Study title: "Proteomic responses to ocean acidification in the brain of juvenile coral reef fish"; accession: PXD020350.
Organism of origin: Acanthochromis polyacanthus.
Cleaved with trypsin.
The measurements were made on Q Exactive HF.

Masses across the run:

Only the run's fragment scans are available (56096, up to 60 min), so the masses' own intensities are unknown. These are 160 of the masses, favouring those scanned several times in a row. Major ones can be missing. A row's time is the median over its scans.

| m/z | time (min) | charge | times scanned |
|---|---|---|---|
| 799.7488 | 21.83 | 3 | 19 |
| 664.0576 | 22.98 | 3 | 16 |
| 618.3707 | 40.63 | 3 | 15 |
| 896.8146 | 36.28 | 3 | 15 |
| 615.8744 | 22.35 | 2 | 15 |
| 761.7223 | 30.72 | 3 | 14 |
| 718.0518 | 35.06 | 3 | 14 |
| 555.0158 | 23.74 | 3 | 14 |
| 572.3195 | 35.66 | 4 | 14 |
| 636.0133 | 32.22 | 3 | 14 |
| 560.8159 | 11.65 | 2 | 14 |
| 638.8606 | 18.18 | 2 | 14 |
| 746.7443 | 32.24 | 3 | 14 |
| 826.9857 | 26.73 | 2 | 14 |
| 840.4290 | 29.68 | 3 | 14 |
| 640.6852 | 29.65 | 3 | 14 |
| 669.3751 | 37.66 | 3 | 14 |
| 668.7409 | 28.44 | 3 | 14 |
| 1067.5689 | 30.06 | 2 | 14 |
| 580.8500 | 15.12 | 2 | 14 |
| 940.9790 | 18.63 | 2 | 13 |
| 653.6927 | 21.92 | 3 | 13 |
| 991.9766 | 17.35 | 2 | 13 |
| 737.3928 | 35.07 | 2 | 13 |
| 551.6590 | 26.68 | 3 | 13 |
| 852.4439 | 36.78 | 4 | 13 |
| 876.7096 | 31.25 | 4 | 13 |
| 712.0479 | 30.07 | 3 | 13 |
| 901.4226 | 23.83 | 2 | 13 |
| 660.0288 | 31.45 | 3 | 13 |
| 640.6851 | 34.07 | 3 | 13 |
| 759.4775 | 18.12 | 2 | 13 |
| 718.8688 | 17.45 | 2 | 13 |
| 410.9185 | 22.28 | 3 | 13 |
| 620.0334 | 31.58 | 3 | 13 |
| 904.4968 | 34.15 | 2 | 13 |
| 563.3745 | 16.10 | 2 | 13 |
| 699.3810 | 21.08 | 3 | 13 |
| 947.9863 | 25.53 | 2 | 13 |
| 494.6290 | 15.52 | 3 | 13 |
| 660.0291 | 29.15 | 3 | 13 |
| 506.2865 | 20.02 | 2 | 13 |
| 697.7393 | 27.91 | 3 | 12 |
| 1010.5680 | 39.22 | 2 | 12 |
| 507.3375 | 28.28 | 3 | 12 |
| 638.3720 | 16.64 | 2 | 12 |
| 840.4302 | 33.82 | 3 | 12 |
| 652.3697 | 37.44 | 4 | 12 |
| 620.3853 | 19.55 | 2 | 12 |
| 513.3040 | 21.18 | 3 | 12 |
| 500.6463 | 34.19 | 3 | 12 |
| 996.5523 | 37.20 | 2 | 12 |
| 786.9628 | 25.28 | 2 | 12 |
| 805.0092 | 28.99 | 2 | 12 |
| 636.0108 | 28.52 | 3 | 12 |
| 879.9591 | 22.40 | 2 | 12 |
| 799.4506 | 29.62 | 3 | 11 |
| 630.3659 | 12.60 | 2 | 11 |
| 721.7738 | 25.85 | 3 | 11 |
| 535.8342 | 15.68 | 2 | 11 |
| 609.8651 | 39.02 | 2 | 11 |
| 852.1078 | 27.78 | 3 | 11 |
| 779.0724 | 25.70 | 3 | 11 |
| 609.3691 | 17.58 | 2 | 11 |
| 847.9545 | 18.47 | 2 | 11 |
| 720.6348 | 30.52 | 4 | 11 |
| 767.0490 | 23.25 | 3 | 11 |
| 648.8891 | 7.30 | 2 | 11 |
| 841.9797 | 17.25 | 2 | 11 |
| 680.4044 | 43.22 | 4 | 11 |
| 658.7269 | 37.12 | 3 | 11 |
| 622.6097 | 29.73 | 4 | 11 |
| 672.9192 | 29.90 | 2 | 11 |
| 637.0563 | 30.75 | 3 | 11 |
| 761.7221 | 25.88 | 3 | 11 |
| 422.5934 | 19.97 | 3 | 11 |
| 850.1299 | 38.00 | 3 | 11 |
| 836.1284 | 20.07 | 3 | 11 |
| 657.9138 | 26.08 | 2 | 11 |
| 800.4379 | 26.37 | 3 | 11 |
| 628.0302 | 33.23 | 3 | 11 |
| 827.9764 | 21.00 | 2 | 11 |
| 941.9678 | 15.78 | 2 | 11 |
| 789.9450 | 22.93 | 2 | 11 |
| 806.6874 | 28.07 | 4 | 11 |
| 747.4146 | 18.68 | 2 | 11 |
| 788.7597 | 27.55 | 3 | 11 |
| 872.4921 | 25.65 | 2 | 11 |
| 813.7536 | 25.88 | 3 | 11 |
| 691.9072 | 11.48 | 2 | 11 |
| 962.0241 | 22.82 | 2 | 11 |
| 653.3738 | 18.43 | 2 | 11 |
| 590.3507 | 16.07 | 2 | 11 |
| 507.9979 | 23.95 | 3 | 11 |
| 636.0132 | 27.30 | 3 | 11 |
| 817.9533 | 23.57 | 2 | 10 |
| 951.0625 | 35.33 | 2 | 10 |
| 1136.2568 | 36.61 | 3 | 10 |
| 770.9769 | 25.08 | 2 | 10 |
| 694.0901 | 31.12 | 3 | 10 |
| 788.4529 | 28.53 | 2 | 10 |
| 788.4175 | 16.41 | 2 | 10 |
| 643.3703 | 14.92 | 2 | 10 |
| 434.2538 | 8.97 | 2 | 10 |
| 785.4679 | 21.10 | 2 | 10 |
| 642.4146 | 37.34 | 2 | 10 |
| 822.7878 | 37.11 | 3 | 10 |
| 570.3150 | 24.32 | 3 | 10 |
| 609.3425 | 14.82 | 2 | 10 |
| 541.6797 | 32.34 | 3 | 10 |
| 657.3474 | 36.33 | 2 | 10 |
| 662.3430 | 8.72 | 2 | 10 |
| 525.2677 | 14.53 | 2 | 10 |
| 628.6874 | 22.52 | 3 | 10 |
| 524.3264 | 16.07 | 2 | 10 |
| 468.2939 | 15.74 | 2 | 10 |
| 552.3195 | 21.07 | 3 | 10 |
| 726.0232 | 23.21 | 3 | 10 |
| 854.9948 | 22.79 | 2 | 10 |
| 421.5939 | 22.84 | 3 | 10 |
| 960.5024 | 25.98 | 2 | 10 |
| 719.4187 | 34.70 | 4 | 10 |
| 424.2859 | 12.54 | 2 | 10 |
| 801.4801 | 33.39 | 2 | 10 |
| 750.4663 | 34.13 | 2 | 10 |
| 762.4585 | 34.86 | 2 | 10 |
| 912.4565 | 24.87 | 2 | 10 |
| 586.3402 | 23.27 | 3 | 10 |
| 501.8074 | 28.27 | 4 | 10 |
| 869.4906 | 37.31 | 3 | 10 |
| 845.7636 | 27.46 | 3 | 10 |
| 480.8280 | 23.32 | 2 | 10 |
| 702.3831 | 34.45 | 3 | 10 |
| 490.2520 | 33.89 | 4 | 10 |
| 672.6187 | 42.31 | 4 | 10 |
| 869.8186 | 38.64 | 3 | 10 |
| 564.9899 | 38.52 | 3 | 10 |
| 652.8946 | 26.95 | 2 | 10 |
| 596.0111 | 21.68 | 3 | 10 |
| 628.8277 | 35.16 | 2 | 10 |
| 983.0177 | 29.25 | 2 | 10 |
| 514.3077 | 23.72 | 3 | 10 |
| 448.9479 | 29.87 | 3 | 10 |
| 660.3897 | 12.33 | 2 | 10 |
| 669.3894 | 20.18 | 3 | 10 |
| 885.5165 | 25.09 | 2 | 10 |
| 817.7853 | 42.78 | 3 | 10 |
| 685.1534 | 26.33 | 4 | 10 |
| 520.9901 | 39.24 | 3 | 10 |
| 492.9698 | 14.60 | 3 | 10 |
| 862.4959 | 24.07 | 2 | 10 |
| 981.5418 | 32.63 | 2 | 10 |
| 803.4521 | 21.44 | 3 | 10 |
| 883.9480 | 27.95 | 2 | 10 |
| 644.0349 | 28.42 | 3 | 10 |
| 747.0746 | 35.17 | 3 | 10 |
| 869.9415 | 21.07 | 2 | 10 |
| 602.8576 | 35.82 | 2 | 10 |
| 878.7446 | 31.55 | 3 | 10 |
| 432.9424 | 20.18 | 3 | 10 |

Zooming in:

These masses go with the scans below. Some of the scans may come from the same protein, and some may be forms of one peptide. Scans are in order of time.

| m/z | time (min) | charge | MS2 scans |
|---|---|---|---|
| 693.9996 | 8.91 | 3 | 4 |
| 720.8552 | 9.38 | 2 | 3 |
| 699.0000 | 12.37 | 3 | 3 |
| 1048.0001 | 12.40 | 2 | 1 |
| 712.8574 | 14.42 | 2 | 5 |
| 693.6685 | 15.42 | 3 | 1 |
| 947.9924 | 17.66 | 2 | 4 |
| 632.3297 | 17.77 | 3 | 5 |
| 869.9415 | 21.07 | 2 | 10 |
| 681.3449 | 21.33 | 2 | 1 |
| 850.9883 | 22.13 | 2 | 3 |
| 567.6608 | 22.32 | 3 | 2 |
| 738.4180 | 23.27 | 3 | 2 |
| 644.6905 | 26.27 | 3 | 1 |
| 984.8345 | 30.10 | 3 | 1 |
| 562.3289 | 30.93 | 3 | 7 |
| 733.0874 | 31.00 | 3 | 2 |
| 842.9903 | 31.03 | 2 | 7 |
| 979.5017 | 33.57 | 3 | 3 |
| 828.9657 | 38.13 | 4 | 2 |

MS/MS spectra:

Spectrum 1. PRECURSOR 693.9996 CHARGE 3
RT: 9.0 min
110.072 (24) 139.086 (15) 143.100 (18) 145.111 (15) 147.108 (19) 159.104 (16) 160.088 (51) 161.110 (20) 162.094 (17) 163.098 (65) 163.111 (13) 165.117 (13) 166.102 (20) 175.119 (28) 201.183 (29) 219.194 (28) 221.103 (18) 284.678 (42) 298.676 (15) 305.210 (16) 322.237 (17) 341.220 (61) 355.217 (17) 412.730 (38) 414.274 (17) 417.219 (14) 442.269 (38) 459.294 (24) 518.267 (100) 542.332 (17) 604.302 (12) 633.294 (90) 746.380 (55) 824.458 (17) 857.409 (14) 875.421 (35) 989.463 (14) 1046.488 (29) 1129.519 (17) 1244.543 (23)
Call: [iTRAQ8plex]-HMALDM[Oxidation]GQEIDTQNR selected as M+1, 75%; alternatively [iTRAQ8plex]-HM[Oxidation]ALDMGQEIDTQNR selected as M+1, 20%
From: a variant or close relative of Multifunctional fusion protein (A0A3Q1FBZ5)
Annotated peaks, assuming the first:
175.119 → y1+
417.219 → y3+
518.267 → y4+
633.294 → y5+
746.380 → y6+
875.421 → y7+
442.269 → b1+
857.409 → y7-H2O+
414.274 → a1+
110.072 → H immonium
305.210 → cleaved tag

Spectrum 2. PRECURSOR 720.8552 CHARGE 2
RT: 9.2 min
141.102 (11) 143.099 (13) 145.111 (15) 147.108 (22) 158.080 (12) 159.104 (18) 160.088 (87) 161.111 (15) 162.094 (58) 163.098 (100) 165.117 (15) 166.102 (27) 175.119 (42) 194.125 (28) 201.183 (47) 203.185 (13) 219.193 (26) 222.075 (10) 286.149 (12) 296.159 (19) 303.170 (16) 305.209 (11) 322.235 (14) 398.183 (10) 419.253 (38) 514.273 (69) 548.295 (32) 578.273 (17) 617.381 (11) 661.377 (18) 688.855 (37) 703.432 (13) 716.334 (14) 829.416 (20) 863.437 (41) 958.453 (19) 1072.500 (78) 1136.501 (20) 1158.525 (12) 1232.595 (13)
Call: [iTRAQ8plex]-NELSDM[Oxidation]QQR, 99%
From: Multifunctional fusion protein (A0A3Q1FBZ5)
Annotated peaks:
175.119 → y1+
578.273 → y4+
419.253 → b1+
548.295 → b2+
661.377 → b3+
863.437 → b5+
286.149 → y2-NH3+
514.273 → y4-CH4SO+
829.416 → y7-CH4SO+
958.453 → y8-CH4SO+
688.855 → prec-CH4SO++
305.209 → cleaved tag

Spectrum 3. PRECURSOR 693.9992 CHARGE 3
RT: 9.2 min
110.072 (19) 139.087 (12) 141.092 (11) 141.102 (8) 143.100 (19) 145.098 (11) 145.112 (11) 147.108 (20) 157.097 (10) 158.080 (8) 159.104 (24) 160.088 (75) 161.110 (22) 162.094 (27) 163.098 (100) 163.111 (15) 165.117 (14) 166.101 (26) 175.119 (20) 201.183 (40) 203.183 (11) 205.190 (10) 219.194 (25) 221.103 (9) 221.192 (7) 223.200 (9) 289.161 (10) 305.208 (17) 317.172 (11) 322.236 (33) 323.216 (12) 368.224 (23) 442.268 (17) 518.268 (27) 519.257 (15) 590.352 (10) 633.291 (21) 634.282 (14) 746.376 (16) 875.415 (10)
Call: [iTRAQ8plex]-HMALDM[Oxidation]GQEIDTQNR selected as M+1, 65%; alternatively [iTRAQ8plex]-HM[Oxidation]ALDMGQEIDTQNR selected as M+1, 30%
From: a variant or close relative of Multifunctional fusion protein (A0A3Q1FBZ5)
Annotated peaks, assuming the first:
175.119 → y1+
289.161 → y2+
518.268 → y4+
633.291 → y5+
746.376 → y6+
875.415 → y7+
442.268 → b1+
110.072 → H immonium

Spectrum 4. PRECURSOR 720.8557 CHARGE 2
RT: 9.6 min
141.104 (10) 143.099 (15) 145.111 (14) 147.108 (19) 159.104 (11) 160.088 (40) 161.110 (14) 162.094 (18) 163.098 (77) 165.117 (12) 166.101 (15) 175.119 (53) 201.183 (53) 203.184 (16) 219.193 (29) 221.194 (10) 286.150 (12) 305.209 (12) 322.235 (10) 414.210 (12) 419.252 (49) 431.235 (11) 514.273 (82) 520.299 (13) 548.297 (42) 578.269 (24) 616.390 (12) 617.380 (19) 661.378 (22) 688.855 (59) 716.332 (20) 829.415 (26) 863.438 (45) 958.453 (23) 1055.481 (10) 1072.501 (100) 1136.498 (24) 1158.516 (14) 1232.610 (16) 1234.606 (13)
Same precursor as scan 2 and at about the same time. The peaks in common include that scan's b1+, b2+, b3+, b5+, y1+ and y4+.
Call: [iTRAQ8plex]-NELSDM[Oxidation]QQR, 99%
From: Multifunctional fusion protein (A0A3Q1FBZ5)
Annotated peaks:
175.119 → y1+
431.235 → y3+
578.269 → y4+
419.252 → b1+
548.297 → b2+
661.378 → b3+
863.438 → b5+
286.150 → y2-NH3+
414.210 → y3-NH3+
514.273 → y4-CH4SO+
716.332 → y6-CH4SO+
829.415 → y7-CH4SO+
958.453 → y8-CH4SO+
520.299 → a2+
688.855 → prec-CH4SO++
305.209 → cleaved tag

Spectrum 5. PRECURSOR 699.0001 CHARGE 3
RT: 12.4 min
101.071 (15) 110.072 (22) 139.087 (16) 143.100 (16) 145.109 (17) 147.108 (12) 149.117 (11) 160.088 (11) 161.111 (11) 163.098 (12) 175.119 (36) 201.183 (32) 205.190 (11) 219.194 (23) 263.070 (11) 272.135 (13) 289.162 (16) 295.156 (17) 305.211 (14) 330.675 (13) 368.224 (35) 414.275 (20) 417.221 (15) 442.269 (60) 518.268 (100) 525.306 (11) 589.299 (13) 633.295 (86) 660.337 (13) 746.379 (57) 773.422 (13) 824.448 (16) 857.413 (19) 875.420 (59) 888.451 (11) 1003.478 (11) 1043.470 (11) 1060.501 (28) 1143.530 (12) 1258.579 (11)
Call: [iTRAQ8plex]-HM[Oxidation]ALDM[Oxidation]GQEIDTQNR, 99%
From: a variant or close relative of Multifunctional fusion protein (A0A3Q1FBZ5)
Annotated peaks:
175.119 → y1+
289.162 → y2+
417.221 → y3+
518.268 → y4+
633.295 → y5+
746.379 → y6+
875.420 → y7+
1003.478 → y8+
1060.501 → y9+
442.269 → b1+
589.299 → b2+
295.156 → b2++
660.337 → b3+
330.675 → b3++
773.422 → b4+
888.451 → b5+
272.135 → y2-NH3+
857.413 → y7-H2O+
1043.470 → y9-NH3+
1143.530 → y10-CH4SO+
525.306 → b2-CH4SO+
414.275 → a1+
263.070 → internal DM[Oxidation]
101.071 → Q immonium
110.072 → H immonium
305.211 → cleaved tag

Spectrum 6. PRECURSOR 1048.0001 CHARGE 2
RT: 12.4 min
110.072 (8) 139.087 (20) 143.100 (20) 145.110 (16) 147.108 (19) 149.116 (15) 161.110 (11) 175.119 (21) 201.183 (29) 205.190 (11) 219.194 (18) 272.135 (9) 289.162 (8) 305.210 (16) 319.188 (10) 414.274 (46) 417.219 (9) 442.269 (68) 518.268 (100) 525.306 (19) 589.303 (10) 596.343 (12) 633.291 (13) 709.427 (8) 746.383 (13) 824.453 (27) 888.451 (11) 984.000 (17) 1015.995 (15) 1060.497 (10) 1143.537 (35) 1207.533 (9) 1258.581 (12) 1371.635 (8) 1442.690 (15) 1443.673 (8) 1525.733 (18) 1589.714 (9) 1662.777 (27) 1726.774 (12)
Same neutral mass as scan 5, in a different charge state and at about the same time. Shared peaks include scan 5's b5+, y1+, y2+, y3+, y4+, y5+, y6+ and y9+.
Call: [iTRAQ8plex]-HM[Oxidation]ALDM[Oxidation]GQEIDTQNR, 99%
From: a variant or close relative of Multifunctional fusion protein (A0A3Q1FBZ5)
Annotated peaks:
175.119 → y1+
289.162 → y2+
417.219 → y3+
518.268 → y4+
633.291 → y5+
746.383 → y6+
1060.497 → y9+
1207.533 → y10+
442.269 → b1+
589.303 → b2+
888.451 → b5+
272.135 → y2-NH3+
1143.537 → y10-CH4SO+
1442.690 → y13-CH4SO+
1589.714 → y14-CH4SO+
525.306 → b2-CH4SO+
596.343 → b3-CH4SO+
709.427 → b4-CH4SO+
824.453 → b5-CH4SO+
414.274 → a1+
1015.995 → prec-CH4SO++
110.072 → H immonium
305.210 → cleaved tag

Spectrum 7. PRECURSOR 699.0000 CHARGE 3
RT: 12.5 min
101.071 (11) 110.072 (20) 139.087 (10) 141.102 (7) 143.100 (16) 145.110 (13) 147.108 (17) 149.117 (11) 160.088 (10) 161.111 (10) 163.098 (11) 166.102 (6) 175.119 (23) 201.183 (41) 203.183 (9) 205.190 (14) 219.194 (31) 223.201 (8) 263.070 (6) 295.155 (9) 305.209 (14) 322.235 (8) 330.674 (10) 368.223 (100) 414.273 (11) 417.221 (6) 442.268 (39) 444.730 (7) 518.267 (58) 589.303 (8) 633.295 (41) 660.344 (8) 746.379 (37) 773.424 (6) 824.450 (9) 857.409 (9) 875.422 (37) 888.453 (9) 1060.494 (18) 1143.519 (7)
Same precursor as scan 5 and at about the same time. Shared peaks include scan 5's b5+, y1+, y3+, y4+, y5+, y6+, y7+ and y9+.
Call: [iTRAQ8plex]-HM[Oxidation]ALDM[Oxidation]GQEIDTQNR, 99%
From: a variant or close relative of Multifunctional fusion protein (A0A3Q1FBZ5)
Annotated peaks:
175.119 → y1+
417.221 → y3+
518.267 → y4+
633.295 → y5+
746.379 → y6+
875.422 → y7+
1060.494 → y9+
442.268 → b1+
589.303 → b2+
295.155 → b2++
660.344 → b3+
330.674 → b3++
773.424 → b4+
888.453 → b5+
444.730 → b5++
857.409 → y7-H2O+
824.450 → b5-CH4SO+
414.273 → a1+
263.070 → internal DM[Oxidation]
101.071 → Q immonium
110.072 → H immonium
305.209 → cleaved tag

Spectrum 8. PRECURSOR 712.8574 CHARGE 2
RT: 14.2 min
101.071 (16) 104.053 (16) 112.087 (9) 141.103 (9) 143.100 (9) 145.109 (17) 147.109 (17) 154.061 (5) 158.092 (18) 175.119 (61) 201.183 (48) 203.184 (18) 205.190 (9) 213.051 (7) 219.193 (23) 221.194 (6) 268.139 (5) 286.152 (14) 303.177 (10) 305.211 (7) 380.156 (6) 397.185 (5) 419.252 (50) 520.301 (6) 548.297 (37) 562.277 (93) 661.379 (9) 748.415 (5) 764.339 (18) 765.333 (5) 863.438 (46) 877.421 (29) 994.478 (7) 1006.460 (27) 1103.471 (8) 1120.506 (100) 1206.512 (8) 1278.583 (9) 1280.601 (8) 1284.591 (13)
Against scan 2, this peptide measures about 16.00 Da lighter. The peaks in common include that scan's b1+, b2+, b3+, b5+ and y1+. Moved by the same mass: that scan's y4+ to 562.277.
Call: [iTRAQ8plex]-NELSDMQQR, 99%
From: Multifunctional fusion protein (A0A3Q1FBZ5)
Annotated peaks:
175.119 → y1+
303.177 → y2+
562.277 → y4+
764.339 → y6+
877.421 → y7+
1006.460 → y8+
419.252 → b1+
548.297 → b2+
661.379 → b3+
748.415 → b4+
863.438 → b5+
994.478 → b6+
158.092 → y1-NH3+
286.152 → y2-NH3+
520.301 → a2+
101.071 → Q immonium
104.053 → M immonium
112.087 → R-NH3 immonium
305.211 → cleaved tag

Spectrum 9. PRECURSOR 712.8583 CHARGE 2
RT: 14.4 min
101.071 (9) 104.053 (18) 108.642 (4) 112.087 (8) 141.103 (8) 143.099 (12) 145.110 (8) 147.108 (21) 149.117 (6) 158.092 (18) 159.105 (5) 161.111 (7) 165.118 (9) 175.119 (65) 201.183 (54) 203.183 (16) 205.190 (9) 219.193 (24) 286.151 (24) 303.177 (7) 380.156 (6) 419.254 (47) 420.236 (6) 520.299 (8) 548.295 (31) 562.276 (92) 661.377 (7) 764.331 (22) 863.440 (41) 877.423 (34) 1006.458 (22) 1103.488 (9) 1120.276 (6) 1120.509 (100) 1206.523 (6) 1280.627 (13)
Same precursor as scan 8 and at about the same time. The peaks in common include scan 8's b3+, b5+, y1+, y2+, y4+, y6+, y7+ and y8+.
Call: [iTRAQ8plex]-NELSDMQQR, 99%
From: Multifunctional fusion protein (A0A3Q1FBZ5)
Annotated peaks:
175.119 → y1+
303.177 → y2+
562.276 → y4+
764.331 → y6+
877.423 → y7+
1006.458 → y8+
419.254 → b1+
548.295 → b2+
661.377 → b3+
863.440 → b5+
158.092 → y1-NH3+
286.151 → y2-NH3+
520.299 → a2+
101.071 → Q immonium
104.053 → M immonium
112.087 → R-NH3 immonium

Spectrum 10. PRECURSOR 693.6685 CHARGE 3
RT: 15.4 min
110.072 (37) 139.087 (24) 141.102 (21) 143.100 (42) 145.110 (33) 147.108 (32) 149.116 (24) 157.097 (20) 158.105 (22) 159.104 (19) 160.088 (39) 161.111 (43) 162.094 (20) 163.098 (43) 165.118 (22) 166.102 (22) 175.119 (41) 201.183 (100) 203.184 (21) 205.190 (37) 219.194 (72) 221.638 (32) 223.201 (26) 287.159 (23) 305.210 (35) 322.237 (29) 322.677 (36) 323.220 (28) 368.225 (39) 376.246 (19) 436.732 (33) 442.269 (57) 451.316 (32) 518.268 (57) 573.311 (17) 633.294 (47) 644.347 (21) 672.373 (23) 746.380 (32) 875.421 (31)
Relative to scan 7, this peptide measures about 15.99 Da lighter. Recurring here: that scan's b1+, y1+, y4+, y5+, y6+ and y7+. Shifted by that mass, divided by the ion's charge: that scan's b2+ to 573.311, b2++ to 287.159, b3+ to 644.347, b3++ to 322.677, b5++ to 436.732.
Call: [iTRAQ8plex]-HMALDM[Oxidation]GQEIDTQNR, 99%
From: a variant or close relative of Multifunctional fusion protein (A0A3Q1FBZ5)
Annotated peaks:
175.119 → y1+
518.268 → y4+
633.294 → y5+
746.380 → y6+
875.421 → y7+
442.269 → b1+
221.638 → b1++
573.311 → b2+
287.159 → b2++
644.347 → b3+
322.677 → b3++
436.732 → b5++
110.072 → H immonium
305.210 → cleaved tag

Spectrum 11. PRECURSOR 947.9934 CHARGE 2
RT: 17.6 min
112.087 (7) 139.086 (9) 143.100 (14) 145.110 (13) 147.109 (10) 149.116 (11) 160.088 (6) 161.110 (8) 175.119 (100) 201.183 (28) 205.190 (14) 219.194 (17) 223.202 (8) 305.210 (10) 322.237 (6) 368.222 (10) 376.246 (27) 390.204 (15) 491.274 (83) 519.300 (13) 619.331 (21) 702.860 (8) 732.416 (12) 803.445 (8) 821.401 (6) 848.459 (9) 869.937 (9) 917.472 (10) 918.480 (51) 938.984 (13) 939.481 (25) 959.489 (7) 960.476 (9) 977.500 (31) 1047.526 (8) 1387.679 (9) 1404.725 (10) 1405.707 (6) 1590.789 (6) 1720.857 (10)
Call: [iTRAQ8plex]-ADQIADESLESTRR, 50%; alternatively [iTRAQ8plex]-ADQLADESLESTRR, 50%
From: Multifunctional fusion protein (A0A3Q1FBZ5)
Annotated peaks, assuming the first:
175.119 → y1+
519.300 → y4+
848.459 → y7+
977.500 → y8+
1404.725 → y12+
702.860 → y12++
376.246 → b1+
491.274 → b2+
619.331 → b3+
732.416 → b4+
803.445 → b5+
918.480 → b6+
1047.526 → b7+
1720.857 → b13+
959.489 → y8-H2O+
960.476 → y8-NH3+
1387.679 → y12-NH3+
938.984 → prec-H2O++
939.481 → prec-NH3++
112.087 → R-NH3 immonium
305.210 → cleaved tag

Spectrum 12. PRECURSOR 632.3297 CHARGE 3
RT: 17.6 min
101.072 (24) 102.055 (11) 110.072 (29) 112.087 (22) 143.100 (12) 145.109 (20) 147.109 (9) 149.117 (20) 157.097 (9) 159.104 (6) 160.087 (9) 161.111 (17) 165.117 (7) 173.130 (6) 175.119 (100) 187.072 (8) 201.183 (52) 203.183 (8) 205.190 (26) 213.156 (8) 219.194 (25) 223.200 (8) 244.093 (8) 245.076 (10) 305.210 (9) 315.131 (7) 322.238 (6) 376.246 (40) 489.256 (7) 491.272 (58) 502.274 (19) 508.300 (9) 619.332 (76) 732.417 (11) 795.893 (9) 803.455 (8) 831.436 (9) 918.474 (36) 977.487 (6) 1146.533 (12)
Call: [iTRAQ8plex]-ADQIADESLESTRR, 50%; alternatively [iTRAQ8plex]-ADQLADESLESTRR, 50%
From: Multifunctional fusion protein (A0A3Q1FBZ5)
Annotated peaks, assuming the first:
175.119 → y1+
977.487 → y8+
489.256 → y8++
376.246 → b1+
491.272 → b2+
619.332 → b3+
732.417 → b4+
803.455 → b5+
918.474 → b6+
502.274 → y4-NH3+
831.436 → y7-NH3+
1146.533 → y10-NH3+
187.072 → internal AD
244.093 → internal DQ
245.076 → internal DE
101.072 → Q immonium
102.055 → E immonium
112.087 → R-NH3 immonium
305.210 → cleaved tag

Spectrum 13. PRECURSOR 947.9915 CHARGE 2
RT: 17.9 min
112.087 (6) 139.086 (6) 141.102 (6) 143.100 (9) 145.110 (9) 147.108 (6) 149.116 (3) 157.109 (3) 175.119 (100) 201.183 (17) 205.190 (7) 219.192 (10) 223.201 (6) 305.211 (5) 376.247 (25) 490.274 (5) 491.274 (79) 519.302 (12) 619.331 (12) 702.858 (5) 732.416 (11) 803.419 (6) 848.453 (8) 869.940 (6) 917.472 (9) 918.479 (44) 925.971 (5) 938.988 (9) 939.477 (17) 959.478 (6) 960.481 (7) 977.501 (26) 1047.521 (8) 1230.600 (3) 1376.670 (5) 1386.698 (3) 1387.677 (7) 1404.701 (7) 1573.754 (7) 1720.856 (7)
Call: [iTRAQ8plex]-ADQIADESLESTRR, 50%; alternatively [iTRAQ8plex]-ADQLADESLESTRR, 50%
From: Multifunctional fusion protein (A0A3Q1FBZ5)
Annotated peaks, assuming the first:
175.119 → y1+
519.302 → y4+
848.453 → y7+
977.501 → y8+
1404.701 → y12+
702.858 → y12++
376.247 → b1+
491.274 → b2+
619.331 → b3+
732.416 → b4+
918.479 → b6+
1047.521 → b7+
1376.670 → b10+
1720.856 → b13+
157.109 → y1-H2O+
959.478 → y8-H2O+
960.481 → y8-NH3+
1386.698 → y12-H2O+
1387.677 → y12-NH3+
1230.600 → b9-NH3+
938.988 → prec-H2O++
939.477 → prec-NH3++
112.087 → R-NH3 immonium
305.211 → cleaved tag

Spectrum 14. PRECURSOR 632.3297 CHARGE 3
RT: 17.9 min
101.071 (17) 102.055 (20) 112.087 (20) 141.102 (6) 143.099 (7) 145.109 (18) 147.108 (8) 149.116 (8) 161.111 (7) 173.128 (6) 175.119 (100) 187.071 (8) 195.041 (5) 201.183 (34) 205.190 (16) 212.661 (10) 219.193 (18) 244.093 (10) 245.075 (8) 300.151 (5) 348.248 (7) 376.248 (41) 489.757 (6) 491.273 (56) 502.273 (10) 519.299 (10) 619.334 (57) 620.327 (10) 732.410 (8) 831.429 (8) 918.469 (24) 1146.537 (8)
Call: [iTRAQ8plex]-ADQIADESLESTRR, 50%; alternatively [iTRAQ8plex]-ADQLADESLESTRR, 50%
From: Multifunctional fusion protein (A0A3Q1FBZ5)
Annotated peaks, assuming the first:
175.119 → y1+
519.299 → y4+
376.248 → b1+
491.273 → b2+
619.334 → b3+
732.410 → b4+
918.469 → b6+
502.273 → y4-NH3+
831.429 → y7-NH3+
1146.537 → y10-NH3+
348.248 → a1+
187.071 → internal AD
244.093 → internal DQ
245.075 → internal DE
101.071 → Q immonium
102.055 → E immonium
112.087 → R-NH3 immonium

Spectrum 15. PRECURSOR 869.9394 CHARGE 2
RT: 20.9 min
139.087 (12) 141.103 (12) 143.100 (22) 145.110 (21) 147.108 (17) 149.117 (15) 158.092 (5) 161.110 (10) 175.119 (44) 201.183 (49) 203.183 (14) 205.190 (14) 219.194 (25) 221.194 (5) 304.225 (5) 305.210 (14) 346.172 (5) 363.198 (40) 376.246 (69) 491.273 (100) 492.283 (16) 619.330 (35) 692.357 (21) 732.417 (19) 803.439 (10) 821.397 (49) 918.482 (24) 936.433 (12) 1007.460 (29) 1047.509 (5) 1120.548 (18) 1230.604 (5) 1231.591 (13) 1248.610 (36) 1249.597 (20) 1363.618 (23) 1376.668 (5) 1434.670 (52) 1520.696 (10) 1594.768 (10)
Call: [iTRAQ8plex]-ADQIADESLESTR, 50%; alternatively [iTRAQ8plex]-ADQLADESLESTR, 50%
From: Multifunctional fusion protein (A0A3Q1FBZ5)
Annotated peaks, assuming the first:
175.119 → y1+
363.198 → y3+
692.357 → y6+
821.397 → y7+
936.433 → y8+
1007.460 → y9+
1120.548 → y10+
1248.610 → y11+
1363.618 → y12+
376.246 → b1+
491.273 → b2+
619.330 → b3+
732.417 → b4+
918.482 → b6+
1047.509 → b7+
1376.668 → b10+
158.092 → y1-NH3+
346.172 → y3-NH3+
1231.591 → y11-NH3+
1230.604 → b9-NH3+
305.210 → cleaved tag

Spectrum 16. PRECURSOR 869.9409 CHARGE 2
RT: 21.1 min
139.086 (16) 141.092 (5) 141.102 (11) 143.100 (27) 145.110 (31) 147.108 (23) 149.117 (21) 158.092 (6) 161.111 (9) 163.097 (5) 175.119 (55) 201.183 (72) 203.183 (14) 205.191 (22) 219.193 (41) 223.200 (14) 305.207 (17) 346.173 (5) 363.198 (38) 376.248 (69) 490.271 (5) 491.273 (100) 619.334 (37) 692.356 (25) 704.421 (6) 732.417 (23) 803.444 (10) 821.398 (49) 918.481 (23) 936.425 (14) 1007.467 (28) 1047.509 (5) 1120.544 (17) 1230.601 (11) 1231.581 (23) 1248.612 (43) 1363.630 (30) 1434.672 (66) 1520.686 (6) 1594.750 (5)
Call: [iTRAQ8plex]-ADQIADESLESTR, 50%; alternatively [iTRAQ8plex]-ADQLADESLESTR, 50%
From: Multifunctional fusion protein (A0A3Q1FBZ5)
Annotated peaks, assuming the first:
175.119 → y1+
363.198 → y3+
692.356 → y6+
821.398 → y7+
936.425 → y8+
1007.467 → y9+
1120.544 → y10+
1248.612 → y11+
1363.630 → y12+
376.248 → b1+
491.273 → b2+
619.334 → b3+
732.417 → b4+
918.481 → b6+
158.092 → y1-NH3+
346.173 → y3-NH3+
1231.581 → y11-NH3+
1230.601 → b9-NH3+
704.421 → a4+

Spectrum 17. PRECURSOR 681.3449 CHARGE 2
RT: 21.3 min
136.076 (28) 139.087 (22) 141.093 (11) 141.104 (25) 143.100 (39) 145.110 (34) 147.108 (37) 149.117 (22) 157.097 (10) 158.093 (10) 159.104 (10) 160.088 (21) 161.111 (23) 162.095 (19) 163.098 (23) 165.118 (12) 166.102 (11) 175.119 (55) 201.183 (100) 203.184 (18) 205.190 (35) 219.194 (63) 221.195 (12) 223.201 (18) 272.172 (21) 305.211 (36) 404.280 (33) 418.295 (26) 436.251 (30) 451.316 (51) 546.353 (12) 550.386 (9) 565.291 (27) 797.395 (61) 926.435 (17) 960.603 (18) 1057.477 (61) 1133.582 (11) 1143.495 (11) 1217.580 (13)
Call: [iTRAQ8plex]-MEPFNTYR, 90%
From: Protein SSUH2 homolog (A0A3Q1FD11)
Annotated peaks:
175.119 → y1+
797.395 → y6+
926.435 → y7+
436.251 → b1+
565.291 → b2+
158.093 → y1-NH3+
136.076 → Y immonium
305.211 → cleaved tag

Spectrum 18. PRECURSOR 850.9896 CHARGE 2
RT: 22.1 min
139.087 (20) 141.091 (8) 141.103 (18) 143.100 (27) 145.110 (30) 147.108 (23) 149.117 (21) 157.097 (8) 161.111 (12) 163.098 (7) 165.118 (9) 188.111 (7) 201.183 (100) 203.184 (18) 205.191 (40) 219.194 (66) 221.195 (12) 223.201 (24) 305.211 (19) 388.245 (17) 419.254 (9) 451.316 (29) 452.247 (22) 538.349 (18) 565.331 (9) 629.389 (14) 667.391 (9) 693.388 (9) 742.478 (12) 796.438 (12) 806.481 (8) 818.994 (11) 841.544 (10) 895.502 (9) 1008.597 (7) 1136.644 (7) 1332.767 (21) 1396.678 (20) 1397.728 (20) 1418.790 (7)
Call: [iTRAQ8plex]-M[Oxidation]LQLVEESK[iTRAQ8plex], 99%
From: Multifunctional fusion protein (A0A3Q1FBZ5)
Annotated peaks:
451.316 → y1+
538.349 → y2+
667.391 → y3+
796.438 → y4+
895.502 → y5+
1136.644 → y7+
452.247 → b1+
565.331 → b2+
693.388 → b3+
806.481 → b4+
629.389 → b3-CH4SO+
742.478 → b4-CH4SO+
841.544 → b5-CH4SO+
818.994 → prec-CH4SO++
305.211 → cleaved tag

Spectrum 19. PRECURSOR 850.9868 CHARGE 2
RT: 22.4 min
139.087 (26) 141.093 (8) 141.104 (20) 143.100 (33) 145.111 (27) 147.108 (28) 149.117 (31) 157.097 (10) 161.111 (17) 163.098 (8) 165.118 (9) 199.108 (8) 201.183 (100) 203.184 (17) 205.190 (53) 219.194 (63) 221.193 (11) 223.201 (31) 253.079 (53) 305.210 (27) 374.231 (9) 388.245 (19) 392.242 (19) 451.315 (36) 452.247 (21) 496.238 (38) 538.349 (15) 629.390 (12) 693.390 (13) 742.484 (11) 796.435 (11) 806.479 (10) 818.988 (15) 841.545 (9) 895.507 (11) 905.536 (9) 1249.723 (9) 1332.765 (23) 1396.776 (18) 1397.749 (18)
The same precursor as scan 18 and at about the same time. The peaks in common include scan 18's b1+, b3+, b4+, y1+, y2+, y4+ and y5+.
Call: [iTRAQ8plex]-M[Oxidation]LQLVEESK[iTRAQ8plex], 90%
From: Multifunctional fusion protein (A0A3Q1FBZ5)
Annotated peaks:
451.315 → y1+
538.349 → y2+
796.435 → y4+
895.507 → y5+
1249.723 → y8+
452.247 → b1+
693.390 → b3+
806.479 → b4+
905.536 → b5+
629.390 → b3-CH4SO+
841.545 → b5-CH4SO+
818.988 → prec-CH4SO++
305.210 → cleaved tag

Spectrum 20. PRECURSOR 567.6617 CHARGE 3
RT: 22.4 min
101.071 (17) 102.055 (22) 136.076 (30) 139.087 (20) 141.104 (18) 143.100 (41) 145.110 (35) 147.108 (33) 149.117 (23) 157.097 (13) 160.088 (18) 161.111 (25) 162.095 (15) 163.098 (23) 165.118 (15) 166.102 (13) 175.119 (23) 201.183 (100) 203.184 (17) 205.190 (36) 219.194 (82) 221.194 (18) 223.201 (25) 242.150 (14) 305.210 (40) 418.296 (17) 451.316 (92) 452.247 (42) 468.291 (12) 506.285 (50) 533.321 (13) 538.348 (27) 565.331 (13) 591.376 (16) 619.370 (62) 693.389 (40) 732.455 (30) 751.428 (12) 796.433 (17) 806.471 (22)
Same neutral mass as scan 18, at another charge and at about the same time. Recurring here: scan 18's b1+, b2+, b3+, b4+, y1+, y2+ and y4+.
Call: [iTRAQ8plex]-M[Oxidation]LQLVEESK[iTRAQ8plex], 99%
From: Multifunctional fusion protein (A0A3Q1FBZ5)
Annotated peaks:
451.316 → y1+
538.348 → y2+
796.433 → y4+
452.247 → b1+
565.331 → b2+
693.389 → b3+
806.471 → b4+
101.071 → Q immonium
102.055 → E immonium
305.210 → cleaved tag

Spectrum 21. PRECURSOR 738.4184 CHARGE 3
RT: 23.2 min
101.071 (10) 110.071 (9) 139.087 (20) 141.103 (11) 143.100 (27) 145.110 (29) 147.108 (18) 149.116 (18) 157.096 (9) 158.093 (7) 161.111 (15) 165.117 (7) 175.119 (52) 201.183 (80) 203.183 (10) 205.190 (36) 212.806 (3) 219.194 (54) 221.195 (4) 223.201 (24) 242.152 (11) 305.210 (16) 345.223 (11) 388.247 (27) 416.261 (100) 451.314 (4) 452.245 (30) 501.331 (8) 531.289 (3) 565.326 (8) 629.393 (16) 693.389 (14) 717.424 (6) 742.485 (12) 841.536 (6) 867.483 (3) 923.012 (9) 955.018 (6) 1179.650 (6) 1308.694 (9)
Compared with scan 18, this peptide measures about 512.27 Da heavier. Recurring here: that scan's b1+, b2+ and b3+. Moved by the same mass: scan 18's y3+ to 1179.650 (y8+ here), y4+ to 1308.694 (y9+ here).
Call: [iTRAQ8plex]-M[Oxidation]LQLVEESK[iTRAQ8plex]DAGIR, 99%
From: Multifunctional fusion protein (A0A3Q1FBZ5)
Annotated peaks:
175.119 → y1+
345.223 → y3+
416.261 → y4+
531.289 → y5+
1179.650 → y8+
1308.694 → y9+
452.245 → b1+
565.326 → b2+
693.389 → b3+
158.093 → y1-NH3+
501.331 → b2-CH4SO+
629.393 → b3-CH4SO+
841.536 → b5-CH4SO+
955.018 → b12-NH3++
101.071 → Q immonium
305.210 → cleaved tag

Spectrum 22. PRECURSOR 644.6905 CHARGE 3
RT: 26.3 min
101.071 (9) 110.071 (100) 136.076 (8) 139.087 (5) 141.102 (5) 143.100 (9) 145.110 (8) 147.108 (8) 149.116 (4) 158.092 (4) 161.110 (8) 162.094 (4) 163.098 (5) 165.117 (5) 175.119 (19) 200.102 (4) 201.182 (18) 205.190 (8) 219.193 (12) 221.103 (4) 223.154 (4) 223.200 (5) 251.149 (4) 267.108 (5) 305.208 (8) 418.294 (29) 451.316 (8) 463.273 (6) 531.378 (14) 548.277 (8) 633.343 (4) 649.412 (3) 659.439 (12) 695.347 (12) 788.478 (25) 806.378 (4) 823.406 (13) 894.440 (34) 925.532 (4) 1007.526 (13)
Call: [iTRAQ8plex]-LIQEHLAQFAQSSR, 99%
From: Protein SSUH2 homolog (A0A3Q1FD11)
Annotated peaks:
175.119 → y1+
548.277 → y5+
695.347 → y6+
823.406 → y7+
894.440 → y8+
1007.526 → y9+
418.294 → b1+
531.378 → b2+
659.439 → b3+
788.478 → b4+
925.532 → b5+
463.273 → b5++
158.092 → y1-NH3+
806.378 → y7-NH3+
200.102 → internal AQ
223.154 → internal HL-CO
251.149 → internal HL
267.108 → internal EH
101.071 → Q immonium
110.071 → H immonium

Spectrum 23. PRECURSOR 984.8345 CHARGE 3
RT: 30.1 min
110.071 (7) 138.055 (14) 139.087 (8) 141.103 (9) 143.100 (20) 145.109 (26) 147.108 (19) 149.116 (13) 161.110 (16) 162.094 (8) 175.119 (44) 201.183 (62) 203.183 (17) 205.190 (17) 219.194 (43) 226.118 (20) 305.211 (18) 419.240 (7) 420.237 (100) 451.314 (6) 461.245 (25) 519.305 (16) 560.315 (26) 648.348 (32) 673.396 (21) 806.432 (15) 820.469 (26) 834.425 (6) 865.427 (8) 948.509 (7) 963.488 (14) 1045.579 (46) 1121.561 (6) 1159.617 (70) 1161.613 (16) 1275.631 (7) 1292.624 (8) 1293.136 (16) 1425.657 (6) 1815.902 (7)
Call: [iTRAQ8plex]-DVEWM[Oxidation]RPTELTDNPQFIVGGATR, 99%
From: Calpain-1 catalytic subunit (A0A3Q1EC43)
Annotated peaks:
175.119 → y1+
461.245 → y5+
560.315 → y6+
673.396 → y7+
820.469 → y8+
1045.579 → y10+
1159.617 → y11+
1815.902 → y17+
420.237 → b1+
519.305 → b2+
648.348 → b3+
834.425 → b4+
806.432 → a4+
226.118 → internal PQ
305.211 → cleaved tag

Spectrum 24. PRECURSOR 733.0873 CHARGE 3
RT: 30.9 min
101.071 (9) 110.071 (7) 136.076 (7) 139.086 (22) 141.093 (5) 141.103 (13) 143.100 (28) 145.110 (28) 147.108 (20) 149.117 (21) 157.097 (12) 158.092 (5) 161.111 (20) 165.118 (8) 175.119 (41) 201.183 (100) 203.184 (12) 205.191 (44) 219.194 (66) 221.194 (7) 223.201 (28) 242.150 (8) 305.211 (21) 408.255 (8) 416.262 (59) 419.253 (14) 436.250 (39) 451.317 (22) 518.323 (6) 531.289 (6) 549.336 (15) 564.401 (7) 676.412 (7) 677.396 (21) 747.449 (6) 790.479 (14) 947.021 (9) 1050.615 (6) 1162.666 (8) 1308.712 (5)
Compared with scan 21, this peptide measures about 15.99 Da lighter. Shared peaks include that scan's y1+, y4+, y5+ and y9+. Shifted by that mass: that scan's b1+ to 436.250, b2+ to 549.336, b3+ to 677.396.
Call: [iTRAQ8plex]-MLQLVEESK[iTRAQ8plex]DAGIR, 99%
From: Multifunctional fusion protein (A0A3Q1FBZ5)
Annotated peaks:
175.119 → y1+
416.262 → y4+
531.289 → y5+
1050.615 → y7+
1308.712 → y9+
436.250 → b1+
549.336 → b2+
677.396 → b3+
790.479 → b4+
158.092 → y1-NH3+
947.021 → b12-NH3++
408.255 → a1+
242.150 → internal AGI
101.071 → Q immonium
305.211 → cleaved tag

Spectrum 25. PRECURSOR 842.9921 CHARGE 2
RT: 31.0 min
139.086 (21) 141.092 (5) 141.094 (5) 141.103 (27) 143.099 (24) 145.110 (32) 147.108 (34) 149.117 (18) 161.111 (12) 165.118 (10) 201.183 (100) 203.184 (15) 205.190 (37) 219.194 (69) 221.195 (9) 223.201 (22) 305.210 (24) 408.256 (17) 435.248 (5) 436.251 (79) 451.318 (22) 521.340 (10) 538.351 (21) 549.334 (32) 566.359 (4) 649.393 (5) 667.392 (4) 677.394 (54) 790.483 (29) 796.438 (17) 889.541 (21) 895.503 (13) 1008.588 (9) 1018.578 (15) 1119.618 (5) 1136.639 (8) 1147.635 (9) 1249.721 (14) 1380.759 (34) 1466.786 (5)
Compared with scan 19, this peptide measures about 15.99 Da lighter. The peaks in common include scan 19's y1+, y2+, y4+, y5+ and y8+. Shifted by that mass: that scan's b1+ to 436.251, b3+ to 677.394, b4+ to 790.483, b5+ to 889.541.
Call: [iTRAQ8plex]-MLQLVEESK[iTRAQ8plex], 99%
From: Multifunctional fusion protein (A0A3Q1FBZ5)
Annotated peaks:
451.318 → y1+
538.351 → y2+
667.392 → y3+
796.438 → y4+
895.503 → y5+
1008.588 → y6+
1136.639 → y7+
1249.721 → y8+
436.251 → b1+
549.334 → b2+
677.394 → b3+
790.483 → b4+
889.541 → b5+
1018.578 → b6+
1147.635 → b7+
1119.618 → y7-NH3+
408.256 → a1+
521.340 → a2+
649.393 → a3+
305.210 → cleaved tag

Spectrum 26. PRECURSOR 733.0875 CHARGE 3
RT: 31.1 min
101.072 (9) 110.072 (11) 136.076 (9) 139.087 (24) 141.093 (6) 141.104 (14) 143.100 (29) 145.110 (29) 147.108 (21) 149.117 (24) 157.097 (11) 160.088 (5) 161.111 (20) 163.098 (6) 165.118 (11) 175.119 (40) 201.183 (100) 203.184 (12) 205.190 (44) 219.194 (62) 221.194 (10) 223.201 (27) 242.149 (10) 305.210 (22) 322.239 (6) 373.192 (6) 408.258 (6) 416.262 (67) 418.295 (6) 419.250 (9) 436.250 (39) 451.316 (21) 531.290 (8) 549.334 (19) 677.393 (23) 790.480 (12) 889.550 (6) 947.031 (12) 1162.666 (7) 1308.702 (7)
Same precursor as scan 24 and at about the same time. Shared peaks include scan 24's b1+, b2+, b3+, b4+, y1+, y4+, y5+ and y9+.
Call: [iTRAQ8plex]-MLQLVEESK[iTRAQ8plex]DAGIR, 99%
From: Multifunctional fusion protein (A0A3Q1FBZ5)
Annotated peaks:
175.119 → y1+
416.262 → y4+
531.290 → y5+
1308.702 → y9+
436.250 → b1+
549.334 → b2+
677.393 → b3+
790.480 → b4+
889.550 → b5+
408.258 → a1+
242.149 → internal AGI
101.072 → Q immonium
305.210 → cleaved tag

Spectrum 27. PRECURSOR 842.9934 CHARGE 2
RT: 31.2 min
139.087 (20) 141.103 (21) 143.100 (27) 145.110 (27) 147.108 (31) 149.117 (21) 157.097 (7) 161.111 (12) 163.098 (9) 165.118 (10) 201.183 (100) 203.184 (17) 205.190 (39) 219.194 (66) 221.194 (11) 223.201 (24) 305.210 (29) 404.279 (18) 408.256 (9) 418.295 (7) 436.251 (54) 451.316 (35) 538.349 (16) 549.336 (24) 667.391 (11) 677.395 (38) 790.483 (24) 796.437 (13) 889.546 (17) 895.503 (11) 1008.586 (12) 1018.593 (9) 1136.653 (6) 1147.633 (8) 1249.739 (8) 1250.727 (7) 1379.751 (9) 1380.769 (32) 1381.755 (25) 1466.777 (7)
The same precursor as scan 25 and at about the same time. Recurring here: scan 25's y1+, y2+, y3+, y4+, y5+, y6+, y7+ and y8+.
Call: [iTRAQ8plex]-MLQLVEESK[iTRAQ8plex], 99%
From: Multifunctional fusion protein (A0A3Q1FBZ5)
Annotated peaks:
451.316 → y1+
538.349 → y2+
667.391 → y3+
796.437 → y4+
895.503 → y5+
1008.586 → y6+
1136.653 → y7+
1249.739 → y8+
436.251 → b1+
549.336 → b2+
677.395 → b3+
790.483 → b4+
889.546 → b5+
1018.593 → b6+
1147.633 → b7+
408.256 → a1+
305.210 → cleaved tag

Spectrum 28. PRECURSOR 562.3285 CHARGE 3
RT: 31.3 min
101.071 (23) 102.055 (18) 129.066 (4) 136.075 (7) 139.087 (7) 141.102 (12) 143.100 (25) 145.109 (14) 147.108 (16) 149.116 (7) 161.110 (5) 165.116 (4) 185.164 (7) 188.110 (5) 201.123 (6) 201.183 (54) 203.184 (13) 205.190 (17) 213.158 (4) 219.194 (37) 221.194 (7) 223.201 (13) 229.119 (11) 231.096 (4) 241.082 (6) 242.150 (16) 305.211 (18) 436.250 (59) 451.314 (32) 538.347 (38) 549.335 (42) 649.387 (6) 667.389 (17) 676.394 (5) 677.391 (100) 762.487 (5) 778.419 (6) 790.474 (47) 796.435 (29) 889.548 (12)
The same neutral mass as scan 25, in a different charge state and at about the same time. Recurring here: that scan's b2+, b3+, b4+, b5+, y1+, y2+, y3+ and y4+.
Call: [iTRAQ8plex]-MLQLVEESK[iTRAQ8plex], 99%
From: Multifunctional fusion protein (A0A3Q1FBZ5)
Annotated peaks:
451.314 → y1+
538.347 → y2+
667.389 → y3+
796.435 → y4+
436.250 → b1+
549.335 → b2+
677.391 → b3+
790.474 → b4+
889.548 → b5+
778.419 → y4-H2O+
185.164 → internal LV-CO
201.123 → internal VE-CO
213.158 → internal LV
229.119 → internal VE
242.150 → internal LQ
101.071 → Q immonium
102.055 → E immonium
305.211 → cleaved tag

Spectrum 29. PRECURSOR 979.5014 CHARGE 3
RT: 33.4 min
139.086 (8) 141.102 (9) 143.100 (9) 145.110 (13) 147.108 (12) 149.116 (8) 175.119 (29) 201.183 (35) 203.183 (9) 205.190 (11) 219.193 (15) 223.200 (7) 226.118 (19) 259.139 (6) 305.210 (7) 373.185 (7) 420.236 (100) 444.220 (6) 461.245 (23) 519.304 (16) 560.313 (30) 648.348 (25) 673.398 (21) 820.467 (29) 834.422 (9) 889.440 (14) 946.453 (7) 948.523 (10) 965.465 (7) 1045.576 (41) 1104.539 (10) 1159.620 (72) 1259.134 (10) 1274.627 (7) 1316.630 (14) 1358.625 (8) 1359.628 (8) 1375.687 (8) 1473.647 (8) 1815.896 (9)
Compared with scan 23, the neutral mass is about 16.00 Da lighter. The peaks in common include scan 23's y1+, y5+, y6+, y7+, y8+, y10+, y11+ and y17+.
Call: [iTRAQ8plex]-DVEWMRPTELTDNPQFIVGGATR, 99%
From: Calpain-1 catalytic subunit (A0A3Q1EC43)
Annotated peaks:
175.119 → y1+
461.245 → y5+
560.313 → y6+
673.398 → y7+
820.467 → y8+
948.523 → y9+
1045.576 → y10+
1159.620 → y11+
1274.627 → y12+
1375.687 → y13+
1815.896 → y17+
1259.134 → y22++
420.236 → b1+
519.304 → b2+
648.348 → b3+
834.422 → b4+
965.465 → b5+
889.440 → b12++
946.453 → b13++
259.139 → y2-NH3+
444.220 → y5-NH3+
1104.539 → b6-NH3+
226.118 → internal PQ
373.185 → internal PQF
305.210 → cleaved tag

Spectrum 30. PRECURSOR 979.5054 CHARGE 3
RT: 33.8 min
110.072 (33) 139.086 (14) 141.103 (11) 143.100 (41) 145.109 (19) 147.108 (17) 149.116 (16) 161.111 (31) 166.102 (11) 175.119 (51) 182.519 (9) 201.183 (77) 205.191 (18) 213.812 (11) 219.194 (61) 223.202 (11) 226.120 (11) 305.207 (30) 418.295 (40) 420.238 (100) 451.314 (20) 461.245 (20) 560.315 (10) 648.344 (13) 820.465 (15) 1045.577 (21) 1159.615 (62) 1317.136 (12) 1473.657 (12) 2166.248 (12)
Same precursor as scan 29 and at about the same time. The peaks in common include scan 29's b1+, b3+, y1+, y5+, y6+, y8+, y10+ and y11+.
Call: [iTRAQ8plex]-DVEWMRPTELTDNPQFIVGGATR, 90%
From: Calpain-1 catalytic subunit (A0A3Q1EC43)
Annotated peaks:
175.119 → y1+
461.245 → y5+
560.315 → y6+
820.465 → y8+
1045.577 → y10+
1159.615 → y11+
420.238 → b1+
648.344 → b3+

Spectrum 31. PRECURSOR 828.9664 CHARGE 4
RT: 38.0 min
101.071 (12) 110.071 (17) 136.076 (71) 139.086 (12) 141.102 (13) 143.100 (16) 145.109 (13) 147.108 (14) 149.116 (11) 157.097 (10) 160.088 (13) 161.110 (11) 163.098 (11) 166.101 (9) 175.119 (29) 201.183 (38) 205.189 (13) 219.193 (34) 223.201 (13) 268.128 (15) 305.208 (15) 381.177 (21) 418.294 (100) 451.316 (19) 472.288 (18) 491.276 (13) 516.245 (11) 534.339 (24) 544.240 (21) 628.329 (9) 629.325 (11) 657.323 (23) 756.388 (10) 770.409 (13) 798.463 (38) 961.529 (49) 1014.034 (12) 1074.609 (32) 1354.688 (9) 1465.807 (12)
Call: [iTRAQ8plex]-LPPGEYLIVPSTFEPSK[iTRAQ8plex]EADFVLR, 90%
From: Calpain-1 catalytic subunit (A0A3Q1EC43)
Annotated peaks:
175.119 → y1+
534.339 → y4+
1465.807 → y10+
1014.034 → y15++
418.294 → b1+
798.463 → b5+
961.529 → b6+
1074.609 → b7+
381.177 → internal PPGE
544.240 → internal PPGEY
657.323 → internal PPGEYL
136.076 → Y immonium

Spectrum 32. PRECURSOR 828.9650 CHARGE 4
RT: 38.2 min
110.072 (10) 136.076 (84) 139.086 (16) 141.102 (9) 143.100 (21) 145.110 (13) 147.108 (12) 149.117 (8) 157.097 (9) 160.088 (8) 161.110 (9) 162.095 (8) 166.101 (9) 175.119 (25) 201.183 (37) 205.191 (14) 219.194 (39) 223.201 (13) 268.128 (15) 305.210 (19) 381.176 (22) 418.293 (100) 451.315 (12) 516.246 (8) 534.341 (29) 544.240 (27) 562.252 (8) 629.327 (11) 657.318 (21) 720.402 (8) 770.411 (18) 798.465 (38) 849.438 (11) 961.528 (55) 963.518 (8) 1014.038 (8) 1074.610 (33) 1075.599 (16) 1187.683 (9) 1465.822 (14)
Same precursor as scan 31 and at about the same time. The peaks in common include scan 31's b1+, b5+, b6+, b7+, y1+, y4+, y10+ and y15++.
Call: [iTRAQ8plex]-LPPGEYLIVPSTFEPSK[iTRAQ8plex]EADFVLR, 90%
From: Calpain-1 catalytic subunit (A0A3Q1EC43)
Annotated peaks:
175.119 → y1+
534.341 → y4+
720.402 → y6+
849.438 → y7+
1465.822 → y10+
1014.038 → y15++
418.293 → b1+
798.465 → b5+
961.528 → b6+
1074.610 → b7+
1187.683 → b8+
381.176 → internal PPGE
544.240 → internal PPGEY
562.252 → internal PSTFE
657.318 → internal PPGEYL
136.076 → Y immonium
305.210 → cleaved tag

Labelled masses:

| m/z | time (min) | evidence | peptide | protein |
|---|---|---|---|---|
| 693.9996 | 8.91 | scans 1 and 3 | [iTRAQ8plex]-HMALDM[Oxidation]GQEIDTQNR selected as M+1 (site uncertain) | a variant or close relative of Multifunctional fusion protein (A0A3Q1FBZ5) |
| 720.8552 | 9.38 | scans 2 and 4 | [iTRAQ8plex]-NELSDM[Oxidation]QQR | Multifunctional fusion protein (A0A3Q1FBZ5) |
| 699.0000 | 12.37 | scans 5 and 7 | [iTRAQ8plex]-HM[Oxidation]ALDM[Oxidation]GQEIDTQNR | a variant or close relative of Multifunctional fusion protein (A0A3Q1FBZ5) |
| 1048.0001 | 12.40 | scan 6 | [iTRAQ8plex]-HM[Oxidation]ALDM[Oxidation]GQEIDTQNR | a variant or close relative of Multifunctional fusion protein (A0A3Q1FBZ5) |
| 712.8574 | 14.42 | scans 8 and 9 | [iTRAQ8plex]-NELSDMQQR | Multifunctional fusion protein (A0A3Q1FBZ5) |
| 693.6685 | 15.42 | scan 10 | [iTRAQ8plex]-HMALDM[Oxidation]GQEIDTQNR | a variant or close relative of Multifunctional fusion protein (A0A3Q1FBZ5) |
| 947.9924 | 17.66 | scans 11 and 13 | [iTRAQ8plex]-ADQIADESLESTRR (I or L uncertain) | Multifunctional fusion protein (A0A3Q1FBZ5) |
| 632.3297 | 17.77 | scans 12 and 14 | [iTRAQ8plex]-ADQIADESLESTRR (I or L uncertain) | Multifunctional fusion protein (A0A3Q1FBZ5) |
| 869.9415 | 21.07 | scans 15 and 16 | [iTRAQ8plex]-ADQIADESLESTR (I or L uncertain) | Multifunctional fusion protein (A0A3Q1FBZ5) |
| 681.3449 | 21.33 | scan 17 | [iTRAQ8plex]-MEPFNTYR | Protein SSUH2 homolog (A0A3Q1FD11) |
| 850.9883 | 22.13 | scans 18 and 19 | [iTRAQ8plex]-M[Oxidation]LQLVEESK[iTRAQ8plex] | Multifunctional fusion protein (A0A3Q1FBZ5) |
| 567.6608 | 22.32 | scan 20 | [iTRAQ8plex]-M[Oxidation]LQLVEESK[iTRAQ8plex] | Multifunctional fusion protein (A0A3Q1FBZ5) |
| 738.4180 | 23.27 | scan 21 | [iTRAQ8plex]-M[Oxidation]LQLVEESK[iTRAQ8plex]DAGIR | Multifunctional fusion protein (A0A3Q1FBZ5) |
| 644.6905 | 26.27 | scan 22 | [iTRAQ8plex]-LIQEHLAQFAQSSR | Protein SSUH2 homolog (A0A3Q1FD11) |
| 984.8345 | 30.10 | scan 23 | [iTRAQ8plex]-DVEWM[Oxidation]RPTELTDNPQFIVGGATR | Calpain-1 catalytic subunit (A0A3Q1EC43) |
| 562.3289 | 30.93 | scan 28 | [iTRAQ8plex]-MLQLVEESK[iTRAQ8plex] | Multifunctional fusion protein (A0A3Q1FBZ5) |
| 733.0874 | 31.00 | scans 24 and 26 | [iTRAQ8plex]-MLQLVEESK[iTRAQ8plex]DAGIR | Multifunctional fusion protein (A0A3Q1FBZ5) |
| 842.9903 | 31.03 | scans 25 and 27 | [iTRAQ8plex]-MLQLVEESK[iTRAQ8plex] | Multifunctional fusion protein (A0A3Q1FBZ5) |
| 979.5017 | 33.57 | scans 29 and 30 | [iTRAQ8plex]-DVEWMRPTELTDNPQFIVGGATR | Calpain-1 catalytic subunit (A0A3Q1EC43) |
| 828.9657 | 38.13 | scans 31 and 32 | [iTRAQ8plex]-LPPGEYLIVPSTFEPSK[iTRAQ8plex]EADFVLR | Calpain-1 catalytic subunit (A0A3Q1EC43) |

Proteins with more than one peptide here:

- Scans 1, 2, 3, 4, 5, 6, 7, 8, 9, 10, 11, 12, 13, 14, 15, 16, 18, 19, 20, 21, 24, 25, 26, 27 and 28: 6 peptides of Multifunctional fusion protein (A0A3Q1FBZ5) or of its close relatives.
- Scans 17 and 22: 2 peptides of Protein SSUH2 homolog (A0A3Q1FD11). These scans cover residues 96-103 and 297-310 of its 360 residues.
- Scans 23, 29, 30, 31 and 32: 2 peptides of Calpain-1 catalytic subunit (A0A3Q1EC43). These scans cover residues 75-97 and 480-503 of its 704 residues.